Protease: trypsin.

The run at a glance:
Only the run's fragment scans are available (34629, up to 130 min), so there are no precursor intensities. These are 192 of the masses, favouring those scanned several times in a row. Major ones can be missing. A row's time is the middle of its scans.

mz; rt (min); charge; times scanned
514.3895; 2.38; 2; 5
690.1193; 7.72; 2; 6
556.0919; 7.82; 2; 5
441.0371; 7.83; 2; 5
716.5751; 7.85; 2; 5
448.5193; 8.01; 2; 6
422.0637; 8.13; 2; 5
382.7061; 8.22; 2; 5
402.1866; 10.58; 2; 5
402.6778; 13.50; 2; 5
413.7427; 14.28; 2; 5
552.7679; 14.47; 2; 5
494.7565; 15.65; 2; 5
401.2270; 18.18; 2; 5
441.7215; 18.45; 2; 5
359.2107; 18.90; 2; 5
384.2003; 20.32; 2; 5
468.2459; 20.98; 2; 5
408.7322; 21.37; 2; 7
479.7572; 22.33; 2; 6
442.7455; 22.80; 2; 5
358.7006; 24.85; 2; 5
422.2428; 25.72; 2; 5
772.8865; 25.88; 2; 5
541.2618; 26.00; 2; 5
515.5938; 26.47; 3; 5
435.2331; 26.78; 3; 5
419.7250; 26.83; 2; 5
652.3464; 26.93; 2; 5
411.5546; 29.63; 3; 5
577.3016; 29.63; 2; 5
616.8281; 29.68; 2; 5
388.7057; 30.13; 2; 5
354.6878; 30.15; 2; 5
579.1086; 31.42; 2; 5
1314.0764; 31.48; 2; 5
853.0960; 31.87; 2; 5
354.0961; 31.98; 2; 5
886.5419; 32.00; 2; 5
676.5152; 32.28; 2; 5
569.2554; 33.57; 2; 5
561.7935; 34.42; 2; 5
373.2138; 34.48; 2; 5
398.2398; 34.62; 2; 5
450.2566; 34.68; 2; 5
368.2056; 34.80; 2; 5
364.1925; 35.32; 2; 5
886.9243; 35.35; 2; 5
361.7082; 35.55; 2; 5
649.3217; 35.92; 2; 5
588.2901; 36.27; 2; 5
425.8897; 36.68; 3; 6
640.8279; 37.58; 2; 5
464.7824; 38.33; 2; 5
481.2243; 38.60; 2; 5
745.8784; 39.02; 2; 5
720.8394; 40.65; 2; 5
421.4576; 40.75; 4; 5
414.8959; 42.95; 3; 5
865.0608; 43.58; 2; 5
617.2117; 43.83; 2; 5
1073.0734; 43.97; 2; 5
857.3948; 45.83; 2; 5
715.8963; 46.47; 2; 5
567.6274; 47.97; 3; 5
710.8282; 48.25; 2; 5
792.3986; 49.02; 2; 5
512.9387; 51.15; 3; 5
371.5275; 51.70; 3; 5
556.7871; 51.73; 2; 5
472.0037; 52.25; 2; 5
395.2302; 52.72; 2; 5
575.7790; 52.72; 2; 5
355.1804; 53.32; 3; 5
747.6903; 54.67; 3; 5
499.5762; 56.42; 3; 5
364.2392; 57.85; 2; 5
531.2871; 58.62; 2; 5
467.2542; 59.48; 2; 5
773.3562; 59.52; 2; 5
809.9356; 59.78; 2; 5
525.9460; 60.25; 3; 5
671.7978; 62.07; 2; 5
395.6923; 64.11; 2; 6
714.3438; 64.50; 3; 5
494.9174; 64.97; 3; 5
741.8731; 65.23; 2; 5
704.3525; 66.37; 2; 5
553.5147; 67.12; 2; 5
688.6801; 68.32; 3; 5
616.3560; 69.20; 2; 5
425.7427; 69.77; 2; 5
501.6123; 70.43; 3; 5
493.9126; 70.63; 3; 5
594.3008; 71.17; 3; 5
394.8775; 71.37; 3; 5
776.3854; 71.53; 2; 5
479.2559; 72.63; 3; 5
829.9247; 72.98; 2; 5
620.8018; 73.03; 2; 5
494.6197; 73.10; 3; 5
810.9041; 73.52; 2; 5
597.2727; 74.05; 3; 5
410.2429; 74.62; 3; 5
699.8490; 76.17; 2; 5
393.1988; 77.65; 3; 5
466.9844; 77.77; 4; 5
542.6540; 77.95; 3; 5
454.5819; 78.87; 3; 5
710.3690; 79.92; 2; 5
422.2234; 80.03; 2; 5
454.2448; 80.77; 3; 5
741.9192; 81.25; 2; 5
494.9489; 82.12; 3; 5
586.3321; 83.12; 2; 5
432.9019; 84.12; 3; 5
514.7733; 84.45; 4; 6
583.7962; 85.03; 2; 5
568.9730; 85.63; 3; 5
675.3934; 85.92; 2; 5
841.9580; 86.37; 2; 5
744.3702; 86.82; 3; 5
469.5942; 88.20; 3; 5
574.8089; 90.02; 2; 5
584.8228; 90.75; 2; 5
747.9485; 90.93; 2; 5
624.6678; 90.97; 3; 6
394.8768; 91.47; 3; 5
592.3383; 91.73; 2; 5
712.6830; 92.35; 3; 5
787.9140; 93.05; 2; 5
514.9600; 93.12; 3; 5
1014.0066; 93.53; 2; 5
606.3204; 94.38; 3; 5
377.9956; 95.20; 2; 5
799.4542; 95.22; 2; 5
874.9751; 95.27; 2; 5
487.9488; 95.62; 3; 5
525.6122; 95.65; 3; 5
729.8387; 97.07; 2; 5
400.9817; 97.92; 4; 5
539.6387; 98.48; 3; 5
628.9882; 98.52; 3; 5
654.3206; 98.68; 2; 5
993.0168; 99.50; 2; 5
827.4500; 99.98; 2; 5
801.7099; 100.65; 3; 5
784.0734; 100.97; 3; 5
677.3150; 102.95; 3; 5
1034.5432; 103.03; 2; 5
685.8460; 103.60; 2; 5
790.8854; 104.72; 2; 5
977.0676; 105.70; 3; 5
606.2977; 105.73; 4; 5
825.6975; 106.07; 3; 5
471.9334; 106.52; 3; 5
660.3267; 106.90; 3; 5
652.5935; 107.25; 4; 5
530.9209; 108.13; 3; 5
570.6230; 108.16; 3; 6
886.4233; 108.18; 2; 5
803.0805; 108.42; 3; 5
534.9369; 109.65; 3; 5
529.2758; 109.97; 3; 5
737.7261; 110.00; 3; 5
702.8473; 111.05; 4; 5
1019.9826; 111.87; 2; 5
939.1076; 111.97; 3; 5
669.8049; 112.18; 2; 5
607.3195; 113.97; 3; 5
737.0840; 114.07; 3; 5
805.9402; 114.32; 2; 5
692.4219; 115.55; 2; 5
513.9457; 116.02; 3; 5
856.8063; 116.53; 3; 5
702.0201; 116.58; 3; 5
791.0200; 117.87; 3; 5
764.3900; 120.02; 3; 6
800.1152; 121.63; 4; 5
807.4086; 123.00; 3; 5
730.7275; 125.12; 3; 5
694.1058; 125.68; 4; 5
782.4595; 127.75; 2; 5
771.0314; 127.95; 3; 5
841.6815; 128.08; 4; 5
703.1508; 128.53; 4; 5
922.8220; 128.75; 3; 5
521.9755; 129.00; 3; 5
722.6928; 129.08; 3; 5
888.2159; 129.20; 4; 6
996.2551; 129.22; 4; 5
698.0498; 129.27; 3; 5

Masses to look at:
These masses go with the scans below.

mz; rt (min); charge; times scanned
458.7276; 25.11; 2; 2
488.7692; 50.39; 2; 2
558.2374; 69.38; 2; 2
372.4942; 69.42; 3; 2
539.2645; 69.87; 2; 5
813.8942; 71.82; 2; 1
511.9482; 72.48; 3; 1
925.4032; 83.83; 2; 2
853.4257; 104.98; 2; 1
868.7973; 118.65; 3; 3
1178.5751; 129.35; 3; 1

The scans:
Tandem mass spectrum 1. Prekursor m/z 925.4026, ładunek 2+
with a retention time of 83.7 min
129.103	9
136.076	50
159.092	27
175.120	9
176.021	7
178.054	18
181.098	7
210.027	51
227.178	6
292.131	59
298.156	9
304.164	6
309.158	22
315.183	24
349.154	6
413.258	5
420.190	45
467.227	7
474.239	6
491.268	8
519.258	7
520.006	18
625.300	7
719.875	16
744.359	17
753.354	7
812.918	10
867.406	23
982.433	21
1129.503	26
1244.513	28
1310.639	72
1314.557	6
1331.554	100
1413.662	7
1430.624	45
Peak assignments:
136.076: imm. Y
175.120: y1
292.131: b3
304.164: y2
349.154: internal-GYQ
420.190: b4
467.227: y3
519.258: b5
625.300: y5
753.354: y7
867.406: y8
982.433: y9
1129.503: y10
1244.513: y11
1331.554: y12
1430.624: y13
Best match: AGYQVSDFDNGASAYER - 99%

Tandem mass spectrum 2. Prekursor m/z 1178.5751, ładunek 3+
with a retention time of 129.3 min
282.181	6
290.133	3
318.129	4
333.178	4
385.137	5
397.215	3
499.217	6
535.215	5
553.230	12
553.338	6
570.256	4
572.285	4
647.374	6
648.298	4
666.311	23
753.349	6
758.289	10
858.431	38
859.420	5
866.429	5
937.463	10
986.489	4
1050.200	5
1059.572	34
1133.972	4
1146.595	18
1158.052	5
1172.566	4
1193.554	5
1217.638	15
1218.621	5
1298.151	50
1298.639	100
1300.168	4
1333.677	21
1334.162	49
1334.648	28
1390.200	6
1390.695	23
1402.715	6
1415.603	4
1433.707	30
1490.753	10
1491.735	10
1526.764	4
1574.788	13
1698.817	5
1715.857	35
Peak assignments:
290.133: a2
318.129: b2
499.217: internal-PTDGQ
570.256: internal-PTDGQA
647.374: y6
858.431: y17^2+
1059.572: y10
1146.595: y11
1172.566: precursor-17^3+
1217.638: y12
1402.715: y14
1698.817: y17-17
1715.857: y17
Best match: MWPLMETSDLVGASWLPTDGQASPSDITQSLAK at M+1 - 60%

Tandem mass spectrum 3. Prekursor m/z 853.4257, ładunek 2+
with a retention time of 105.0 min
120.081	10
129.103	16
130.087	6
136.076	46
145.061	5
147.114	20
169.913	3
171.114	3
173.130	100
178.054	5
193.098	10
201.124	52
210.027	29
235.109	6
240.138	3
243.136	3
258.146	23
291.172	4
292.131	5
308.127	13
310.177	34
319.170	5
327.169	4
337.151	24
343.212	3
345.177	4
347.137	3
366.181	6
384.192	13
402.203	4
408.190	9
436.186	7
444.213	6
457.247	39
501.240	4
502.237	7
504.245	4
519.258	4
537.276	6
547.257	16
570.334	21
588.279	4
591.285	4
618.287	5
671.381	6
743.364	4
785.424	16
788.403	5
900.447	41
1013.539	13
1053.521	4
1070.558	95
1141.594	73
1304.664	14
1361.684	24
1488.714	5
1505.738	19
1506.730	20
Peak assignments:
120.081: imm. F
129.103: y1-18
130.087: y1-17
136.076: imm. Y
145.061: internal-GS
147.114: y1
171.114: internal-LG
173.130: a2
201.124: b2
235.109: internal-YA
240.138: b3-18
258.146: b3
292.131: internal-GYA
308.127: internal-SGY
310.177: y2
327.169: b4-18
345.177: b4
384.192: b5-18
402.203: b5
444.213: internal-IDNT
457.247: y3
547.257: b6-18
570.334: y4
618.287: b7-18
671.381: y5
785.424: y6
788.403: b9-18
900.447: y7
1013.539: y8
1053.521: y9-17
1070.558: y9
1141.594: y10
1304.664: y11
1361.684: y12
1488.714: y14-17
1505.738: y14
1506.730: y14 isotope
Best match: SLGSGYAGIDNTLFYK - 99%

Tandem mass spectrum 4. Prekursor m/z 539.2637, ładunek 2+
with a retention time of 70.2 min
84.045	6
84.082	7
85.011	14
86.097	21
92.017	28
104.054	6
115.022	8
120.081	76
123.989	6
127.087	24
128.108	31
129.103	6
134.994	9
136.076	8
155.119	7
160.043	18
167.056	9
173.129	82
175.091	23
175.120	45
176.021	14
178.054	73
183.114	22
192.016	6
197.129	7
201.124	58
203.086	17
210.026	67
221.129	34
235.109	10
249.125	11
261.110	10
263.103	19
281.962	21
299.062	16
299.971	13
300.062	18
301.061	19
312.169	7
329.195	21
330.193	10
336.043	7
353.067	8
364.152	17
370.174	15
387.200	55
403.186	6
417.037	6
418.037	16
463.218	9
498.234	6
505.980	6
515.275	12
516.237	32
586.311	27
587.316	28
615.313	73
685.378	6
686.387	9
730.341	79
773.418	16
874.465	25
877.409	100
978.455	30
Peak assignments:
84.045: imm. E-18
120.081: imm. F
173.129: a2
175.120: y1
183.114: b2-18
201.124: b2
221.129: internal-TF-28
235.109: internal-FD-28
249.125: internal-TF
263.103: internal-FD
364.152: internal-TFD
370.174: y3-17
387.200: y3
463.218: b4
498.234: y4-18
615.313: y5
730.341: y6
877.409: y7
978.455: y8
Best match: VTFDVEPDR - 99%

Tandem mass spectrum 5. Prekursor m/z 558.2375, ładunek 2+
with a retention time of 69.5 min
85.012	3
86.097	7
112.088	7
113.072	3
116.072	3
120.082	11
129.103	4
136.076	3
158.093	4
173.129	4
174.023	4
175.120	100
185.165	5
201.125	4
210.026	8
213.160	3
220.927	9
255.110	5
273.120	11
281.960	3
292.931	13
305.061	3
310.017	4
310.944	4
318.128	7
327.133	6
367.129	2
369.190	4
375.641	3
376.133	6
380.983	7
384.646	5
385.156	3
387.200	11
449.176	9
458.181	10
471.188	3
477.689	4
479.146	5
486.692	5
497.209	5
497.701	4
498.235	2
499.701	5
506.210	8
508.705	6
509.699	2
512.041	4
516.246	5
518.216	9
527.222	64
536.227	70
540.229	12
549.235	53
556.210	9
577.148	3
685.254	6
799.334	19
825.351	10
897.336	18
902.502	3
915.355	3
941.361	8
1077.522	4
Against scan 4, the neutral mass is about 37.95 Da heavier. The peaks in common include scan 4's b2, y1 and y3. Moved by the same mass: that scan's y7 to 915.355.
Peak assignments:
112.088: imm. R-17
120.082: imm. F
158.093: y1-17
173.129: a2
175.120: y1
201.125: b2
273.120: y2-17
369.190: y3-18
375.641: y6-18^2+
376.133: y6-17^2+
384.646: y6^2+
387.200: y3
449.176: y7-18^2+
458.181: y7^2+
479.146: internal-D(ca)VEP
498.235: y4-18
499.701: y8-18^2+
508.705: y8^2+
516.246: y4
549.235: precursor-18^2+
915.355: y7
941.361: b8
Best match: VTFDVEPDR, carrying a calcium ion in place of two protons (+37.947 Da) at an undetermined site - 90%

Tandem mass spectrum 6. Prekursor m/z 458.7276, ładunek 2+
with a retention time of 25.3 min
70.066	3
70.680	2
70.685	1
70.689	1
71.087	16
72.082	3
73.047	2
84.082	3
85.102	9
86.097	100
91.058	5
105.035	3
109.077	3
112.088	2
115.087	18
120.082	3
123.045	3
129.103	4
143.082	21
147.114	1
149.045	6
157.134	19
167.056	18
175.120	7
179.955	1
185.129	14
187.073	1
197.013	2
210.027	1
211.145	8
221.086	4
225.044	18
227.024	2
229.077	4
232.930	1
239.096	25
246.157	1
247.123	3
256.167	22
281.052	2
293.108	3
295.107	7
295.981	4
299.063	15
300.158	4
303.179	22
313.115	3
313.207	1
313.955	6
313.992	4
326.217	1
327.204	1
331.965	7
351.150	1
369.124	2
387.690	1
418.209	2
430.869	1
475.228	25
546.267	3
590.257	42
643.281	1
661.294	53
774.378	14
Peak assignments:
86.097: imm. L/I
112.088: imm. R-17
115.087: a2
143.082: b2
157.134: internal-AL-28
175.120: y1
185.129: internal-AL
187.073: internal-AD
256.167: b3
300.158: internal-LAD
303.179: y3
327.204: b4
387.690: y8^2+
418.209: y4
475.228: y5
590.257: y6
643.281: y7-18
661.294: y7
774.378: y8
Best match: AALADGDAGR - 99%

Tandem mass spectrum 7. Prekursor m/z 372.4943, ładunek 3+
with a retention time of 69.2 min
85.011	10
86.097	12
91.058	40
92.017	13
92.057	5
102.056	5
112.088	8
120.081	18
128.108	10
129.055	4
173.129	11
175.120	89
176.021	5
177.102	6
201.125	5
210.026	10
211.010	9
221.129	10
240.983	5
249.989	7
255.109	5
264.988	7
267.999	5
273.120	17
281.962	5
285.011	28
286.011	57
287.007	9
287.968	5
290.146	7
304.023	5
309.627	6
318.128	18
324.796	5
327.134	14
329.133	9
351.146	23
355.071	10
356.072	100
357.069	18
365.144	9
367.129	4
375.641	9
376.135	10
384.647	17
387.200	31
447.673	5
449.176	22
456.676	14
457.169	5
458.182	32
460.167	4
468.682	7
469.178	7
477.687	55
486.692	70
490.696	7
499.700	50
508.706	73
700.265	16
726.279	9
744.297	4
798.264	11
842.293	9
The same neutral mass as scan 5, in a different charge state and at about the same time. A modification may sit on another residue here, which would move the fragments between the two sites. Shared peaks include that scan's b2, y1, y3, y6^2+, y7^2+ and y8^2+.
Peak assignments:
112.088: imm. R-17
120.081: imm. F
173.129: a2
175.120: y1
201.125: b2
273.120: y2-17
290.146: y2
318.128: y5-18^2+
327.134: y5^2+
375.641: y6-18^2+
376.135: y6-17^2+
384.647: y6^2+
387.200: y3
449.176: y7-18^2+
458.182: y7^2+
499.700: y8-18^2+
508.706: y8^2+
Best match: VTFDVEPDR with a calcium ion in place of two protons (+37.947 Da) (unlocalised) - 90%

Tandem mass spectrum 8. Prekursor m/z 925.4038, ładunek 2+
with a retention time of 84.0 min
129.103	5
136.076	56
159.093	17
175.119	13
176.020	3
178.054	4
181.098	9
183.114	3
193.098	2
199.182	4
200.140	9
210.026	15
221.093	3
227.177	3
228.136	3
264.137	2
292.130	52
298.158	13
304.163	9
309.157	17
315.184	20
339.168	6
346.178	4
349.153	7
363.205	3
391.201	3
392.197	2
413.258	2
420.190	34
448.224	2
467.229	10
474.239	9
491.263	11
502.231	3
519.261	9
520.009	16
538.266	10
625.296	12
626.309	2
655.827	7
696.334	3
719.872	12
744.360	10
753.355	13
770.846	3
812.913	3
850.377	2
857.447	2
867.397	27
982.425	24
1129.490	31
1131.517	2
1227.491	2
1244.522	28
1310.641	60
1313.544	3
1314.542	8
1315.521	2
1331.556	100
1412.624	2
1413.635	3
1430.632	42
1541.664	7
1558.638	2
The same precursor as scan 1 and at about the same time. Recurring here: that scan's y5, y7, y8, y9, y10, y11, y12 and y13.
Peak assignments:
136.076: imm. Y
175.119: y1
193.098: internal-GY-28
200.140: internal-QV-28
221.093: internal-GY
228.136: internal-QV
264.137: a3
292.130: b3
304.163: y2
349.153: internal-GYQ
391.201: internal-YQV
392.197: a4
420.190: b4
448.224: internal-GYQV
467.229: y3
491.263: a5
502.231: b5-17
519.261: b5
538.266: y4
625.296: y5
696.334: y6
753.355: y7
770.846: y14-18^2+
850.377: b8-18
867.397: y8
982.425: y9
1129.490: y10
1227.491: y11-17
1244.522: y11
1313.544: y12-18
1331.556: y12
1412.624: y13-18
1413.635: y13-18 isotope
1430.632: y13
1541.664: y14-17
Best match: AGYQVSDFDNGASAYER - 99%

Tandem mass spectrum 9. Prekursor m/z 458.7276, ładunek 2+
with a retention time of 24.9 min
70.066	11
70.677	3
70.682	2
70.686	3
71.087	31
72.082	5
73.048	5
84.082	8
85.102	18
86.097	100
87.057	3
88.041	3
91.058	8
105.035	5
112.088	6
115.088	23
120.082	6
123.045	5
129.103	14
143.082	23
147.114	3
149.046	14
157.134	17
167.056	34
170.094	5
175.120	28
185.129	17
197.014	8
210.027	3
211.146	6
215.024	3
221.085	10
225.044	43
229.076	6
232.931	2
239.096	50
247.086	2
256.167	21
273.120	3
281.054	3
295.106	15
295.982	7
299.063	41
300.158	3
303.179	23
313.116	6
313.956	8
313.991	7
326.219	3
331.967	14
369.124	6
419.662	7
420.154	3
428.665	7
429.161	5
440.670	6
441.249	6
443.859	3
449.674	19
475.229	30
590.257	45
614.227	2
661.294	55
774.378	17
Same precursor as scan 6 and at about the same time. Recurring here: that scan's b2, b3, y1, y3, y5, y6, y7 and y8.
Peak assignments:
86.097: imm. L/I
88.041: imm. D
112.088: imm. R-17
115.088: a2
143.082: b2
157.134: internal-AL-28
175.120: y1
185.129: internal-AL
256.167: b3
300.158: internal-LAD
303.179: y3
475.229: y5
590.257: y6
661.294: y7
774.378: y8
Best match: AALADGDAGR - 99%

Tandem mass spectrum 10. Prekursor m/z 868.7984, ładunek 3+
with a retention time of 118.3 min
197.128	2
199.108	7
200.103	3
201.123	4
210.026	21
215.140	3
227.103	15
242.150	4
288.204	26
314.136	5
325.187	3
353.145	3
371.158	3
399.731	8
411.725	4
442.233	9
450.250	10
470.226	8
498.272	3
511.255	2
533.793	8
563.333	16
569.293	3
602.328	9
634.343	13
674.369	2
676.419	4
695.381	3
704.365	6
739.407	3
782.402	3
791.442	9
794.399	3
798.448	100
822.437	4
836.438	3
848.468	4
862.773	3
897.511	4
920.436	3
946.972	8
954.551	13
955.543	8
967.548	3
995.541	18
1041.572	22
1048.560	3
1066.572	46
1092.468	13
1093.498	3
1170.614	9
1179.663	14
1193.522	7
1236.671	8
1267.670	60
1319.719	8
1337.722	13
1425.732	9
Peak assignments:
197.128: internal-VP
199.108: internal-TP
200.103: b2
227.103: internal-PE
242.150: internal-QI
288.204: y2
314.136: internal-PES
325.187: internal-PVQ
371.158: internal-PESG
399.731: y7^2+
450.250: b4
470.226: internal-PESGV
498.272: b9^2+
511.255: internal-PVQAD
533.793: b10^2+
563.333: b5
602.328: y5
634.343: y12^2+
676.419: b6
704.365: y14-18^2+
782.402: b15^2+
791.442: b7
798.448: y7
848.468: b8
897.511: y8
954.551: y9
995.541: b9
1041.572: y10
1048.560: b10-18
1066.572: b10
1170.614: y11
1179.663: b11
1236.671: b12
1267.670: y12
1319.719: b13-18
1337.722: b13
1425.732: y14
Best match: AQIHILDGFAIGTPESGVPVQADIR - 99%

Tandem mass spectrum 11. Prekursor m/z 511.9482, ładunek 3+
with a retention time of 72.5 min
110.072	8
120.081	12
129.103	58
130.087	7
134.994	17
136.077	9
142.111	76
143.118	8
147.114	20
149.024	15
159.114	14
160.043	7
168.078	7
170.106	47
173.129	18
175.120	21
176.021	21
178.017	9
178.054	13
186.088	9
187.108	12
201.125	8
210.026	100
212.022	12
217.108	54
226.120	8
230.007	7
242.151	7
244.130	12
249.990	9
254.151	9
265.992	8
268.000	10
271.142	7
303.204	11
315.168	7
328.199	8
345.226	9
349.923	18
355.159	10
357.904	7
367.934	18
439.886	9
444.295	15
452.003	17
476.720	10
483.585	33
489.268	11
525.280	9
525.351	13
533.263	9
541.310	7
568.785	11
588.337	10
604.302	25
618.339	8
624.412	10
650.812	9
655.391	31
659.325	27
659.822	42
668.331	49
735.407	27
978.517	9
Peak assignments:
120.081: imm. F
129.103: y1-18
130.087: y1-17
147.114: y1
168.078: b2-18
186.088: b2
303.204: y3
489.268: y5
588.337: y6
618.339: y12^2+
735.407: y7
Best match: QGISVAN(deam)KFVADGVK - 90%

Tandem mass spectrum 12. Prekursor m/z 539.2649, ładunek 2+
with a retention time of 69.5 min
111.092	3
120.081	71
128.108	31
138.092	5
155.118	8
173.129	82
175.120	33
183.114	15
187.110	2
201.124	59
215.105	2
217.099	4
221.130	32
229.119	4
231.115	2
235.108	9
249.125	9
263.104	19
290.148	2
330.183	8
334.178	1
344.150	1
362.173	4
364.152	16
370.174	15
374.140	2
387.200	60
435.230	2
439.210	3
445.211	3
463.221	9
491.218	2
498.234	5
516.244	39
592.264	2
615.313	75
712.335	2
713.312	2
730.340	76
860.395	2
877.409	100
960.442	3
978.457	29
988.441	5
Same precursor as scan 4. Recurring here: that scan's b2, b4, y1, y3, y5, y6, y7 and y8.
Peak assignments:
120.081: imm. F
173.129: a2
175.120: y1
183.114: b2-18
187.110: internal-DV-28
201.124: b2
215.105: internal-DV
221.130: internal-TF-28
229.119: internal-VE
231.115: internal-TF-18
235.108: internal-FD-28
249.125: internal-TF
263.104: internal-FD
290.148: y2
330.183: b3-18
362.173: internal-FDV
364.152: internal-TFD
370.174: y3-17
387.200: y3
439.210: y7^2+
445.211: b4-18
463.221: b4
491.218: internal-FDVE
498.234: y4-18
516.244: y4
615.313: y5
712.335: y6-18
713.312: y6-17
730.340: y6
877.409: y7
960.442: y8-18
978.457: y8
Best match: VTFDVEPDR - 99%

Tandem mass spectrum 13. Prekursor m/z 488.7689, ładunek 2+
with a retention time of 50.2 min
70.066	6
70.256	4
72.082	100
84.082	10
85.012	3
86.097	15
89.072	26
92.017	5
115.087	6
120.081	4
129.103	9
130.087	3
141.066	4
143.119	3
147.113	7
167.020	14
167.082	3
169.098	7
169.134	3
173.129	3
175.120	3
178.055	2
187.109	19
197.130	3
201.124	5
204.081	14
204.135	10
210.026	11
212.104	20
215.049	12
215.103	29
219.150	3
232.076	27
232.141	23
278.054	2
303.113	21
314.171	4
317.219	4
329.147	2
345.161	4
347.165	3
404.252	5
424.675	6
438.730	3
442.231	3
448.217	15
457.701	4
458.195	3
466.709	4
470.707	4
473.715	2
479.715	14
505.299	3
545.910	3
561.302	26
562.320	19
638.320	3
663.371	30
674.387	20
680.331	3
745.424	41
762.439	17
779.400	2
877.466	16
Peak assignments:
72.082: imm. V
84.082: imm. K-17
86.097: imm. L/I
129.103: y1-18
130.087: y1-17
147.113: y1
173.129: internal-VT-28
187.109: a2
201.124: internal-VT
204.135: y2
215.103: b2
314.171: b3
317.219: y3
404.252: y4
505.299: y5
562.320: y6
663.371: y7
762.439: y8
877.466: y9
Best match: VDVTGTSIGK - 99%
Probably mixed in: AC(cam)ALITDGR (2+, m/z 488.75): y1 175.120, b2 232.076, y2 232.141, b3 303.113, y4 448.217, y5 561.302, y6 674.387, y7 745.424

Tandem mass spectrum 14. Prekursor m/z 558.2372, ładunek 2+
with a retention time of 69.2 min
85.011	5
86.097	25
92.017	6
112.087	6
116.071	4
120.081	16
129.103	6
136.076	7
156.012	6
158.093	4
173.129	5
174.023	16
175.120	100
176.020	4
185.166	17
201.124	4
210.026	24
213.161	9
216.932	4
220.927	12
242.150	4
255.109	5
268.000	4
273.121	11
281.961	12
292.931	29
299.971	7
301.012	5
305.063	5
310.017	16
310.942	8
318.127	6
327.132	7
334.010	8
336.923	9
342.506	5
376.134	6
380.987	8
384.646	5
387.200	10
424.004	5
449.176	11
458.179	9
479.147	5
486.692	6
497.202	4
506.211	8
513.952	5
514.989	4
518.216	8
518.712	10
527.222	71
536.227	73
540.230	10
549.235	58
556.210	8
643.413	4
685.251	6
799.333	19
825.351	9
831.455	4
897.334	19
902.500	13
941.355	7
The same precursor as scan 5 and at about the same time. Recurring here: scan 5's b2, b8, y1, y3, y6^2+ and y7^2+.
Peak assignments:
112.087: imm. R-17
120.081: imm. F
158.093: y1-17
173.129: a2
175.120: y1
201.124: b2
273.121: y2-17
376.134: y6-17^2+
384.646: y6^2+
387.200: y3
449.176: y7-18^2+
458.179: y7^2+
479.147: internal-D(ca)VEP
549.235: precursor-18^2+
941.355: b8
Best match: VTFDVEPDR, carrying a calcium ion in place of two protons (+37.947 Da) at an undetermined site - 90%

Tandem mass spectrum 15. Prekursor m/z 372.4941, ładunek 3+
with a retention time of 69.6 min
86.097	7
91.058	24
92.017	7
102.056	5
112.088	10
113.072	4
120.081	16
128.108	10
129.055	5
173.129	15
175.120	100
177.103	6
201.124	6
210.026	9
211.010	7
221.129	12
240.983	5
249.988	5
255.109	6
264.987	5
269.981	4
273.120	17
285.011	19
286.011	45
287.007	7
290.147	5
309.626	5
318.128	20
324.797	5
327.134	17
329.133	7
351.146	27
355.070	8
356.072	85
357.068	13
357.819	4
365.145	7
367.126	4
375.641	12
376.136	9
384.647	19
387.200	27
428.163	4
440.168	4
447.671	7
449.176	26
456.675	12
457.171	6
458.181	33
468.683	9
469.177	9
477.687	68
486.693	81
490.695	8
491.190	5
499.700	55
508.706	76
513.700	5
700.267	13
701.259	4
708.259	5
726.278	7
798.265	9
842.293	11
The same neutral mass as scan 5, at another charge and at about the same time. A modification may sit on another residue here, which would move the fragments between the two sites. The peaks in common include scan 5's b2, y1, y3, y6^2+, y7^2+ and y8^2+.
Peak assignments:
112.088: imm. R-17
120.081: imm. F
173.129: a2
175.120: y1
201.124: b2
273.120: y2-17
290.147: y2
318.128: y5-18^2+
327.134: y5^2+
375.641: y6-18^2+
376.136: y6-17^2+
384.647: y6^2+
387.200: y3
449.176: y7-18^2+
458.181: y7^2+
499.700: y8-18^2+
508.706: y8^2+
Best match: VTFDVEPDR, carrying a calcium ion in place of two protons (+37.947 Da) at an undetermined site - 90%

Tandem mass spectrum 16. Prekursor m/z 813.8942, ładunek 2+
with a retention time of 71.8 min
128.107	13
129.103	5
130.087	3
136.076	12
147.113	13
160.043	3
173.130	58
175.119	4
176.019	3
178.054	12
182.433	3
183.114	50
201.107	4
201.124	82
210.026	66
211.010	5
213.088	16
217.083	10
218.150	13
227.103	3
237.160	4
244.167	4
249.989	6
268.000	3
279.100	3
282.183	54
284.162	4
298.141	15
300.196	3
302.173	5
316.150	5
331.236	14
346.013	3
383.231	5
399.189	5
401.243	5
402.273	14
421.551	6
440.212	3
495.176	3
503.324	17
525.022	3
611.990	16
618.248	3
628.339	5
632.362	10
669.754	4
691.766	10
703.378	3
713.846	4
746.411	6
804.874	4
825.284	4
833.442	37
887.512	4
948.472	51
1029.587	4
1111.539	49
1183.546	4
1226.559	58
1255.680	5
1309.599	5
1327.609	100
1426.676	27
Peak assignments:
129.103: y1-18
130.087: y1-17
136.076: imm. Y
147.113: y1
173.130: a2
183.114: b2-18
201.124: b2
217.083: internal-TD
218.150: y2
279.100: internal-DY
282.183: b3-18
284.162: internal-TVT-18
298.141: internal-VTD-18
300.196: b3
302.173: internal-TVT
316.150: internal-VTD
331.236: y3
383.231: b4-18
401.243: b4
402.273: y4
495.176: internal-TDYD
503.324: y5
632.362: y6
713.846: y13^2+
746.411: y7
833.442: y8
948.472: y9
1111.539: y10
1226.559: y11
1309.599: y12-18
1327.609: y12
1426.676: y13
Best match: VTVTDYDSNETALAK - 99%

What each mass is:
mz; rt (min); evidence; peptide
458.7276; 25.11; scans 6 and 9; AALADGDAGR
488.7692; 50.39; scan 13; VDVTGTSIGK
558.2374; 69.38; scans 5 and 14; VTFDVEPDR and a calcium ion in place of two protons (+37.947 Da), position not fixed by the fragments
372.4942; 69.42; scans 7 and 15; VTFDVEPDR plus a calcium ion in place of two protons (+37.947 Da), site not determined
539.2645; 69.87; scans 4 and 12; VTFDVEPDR
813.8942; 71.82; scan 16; VTVTDYDSNETALAK
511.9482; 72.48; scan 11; QGISVAN(deam)KFVADGVK
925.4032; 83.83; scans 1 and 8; AGYQVSDFDNGASAYER
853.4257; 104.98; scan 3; SLGSGYAGIDNTLFYK
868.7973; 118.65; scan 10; AQIHILDGFAIGTPESGVPVQADIR
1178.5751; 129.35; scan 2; MWPLMETSDLVGASWLPTDGQASPSDITQSLAK at M+1 (uncertain)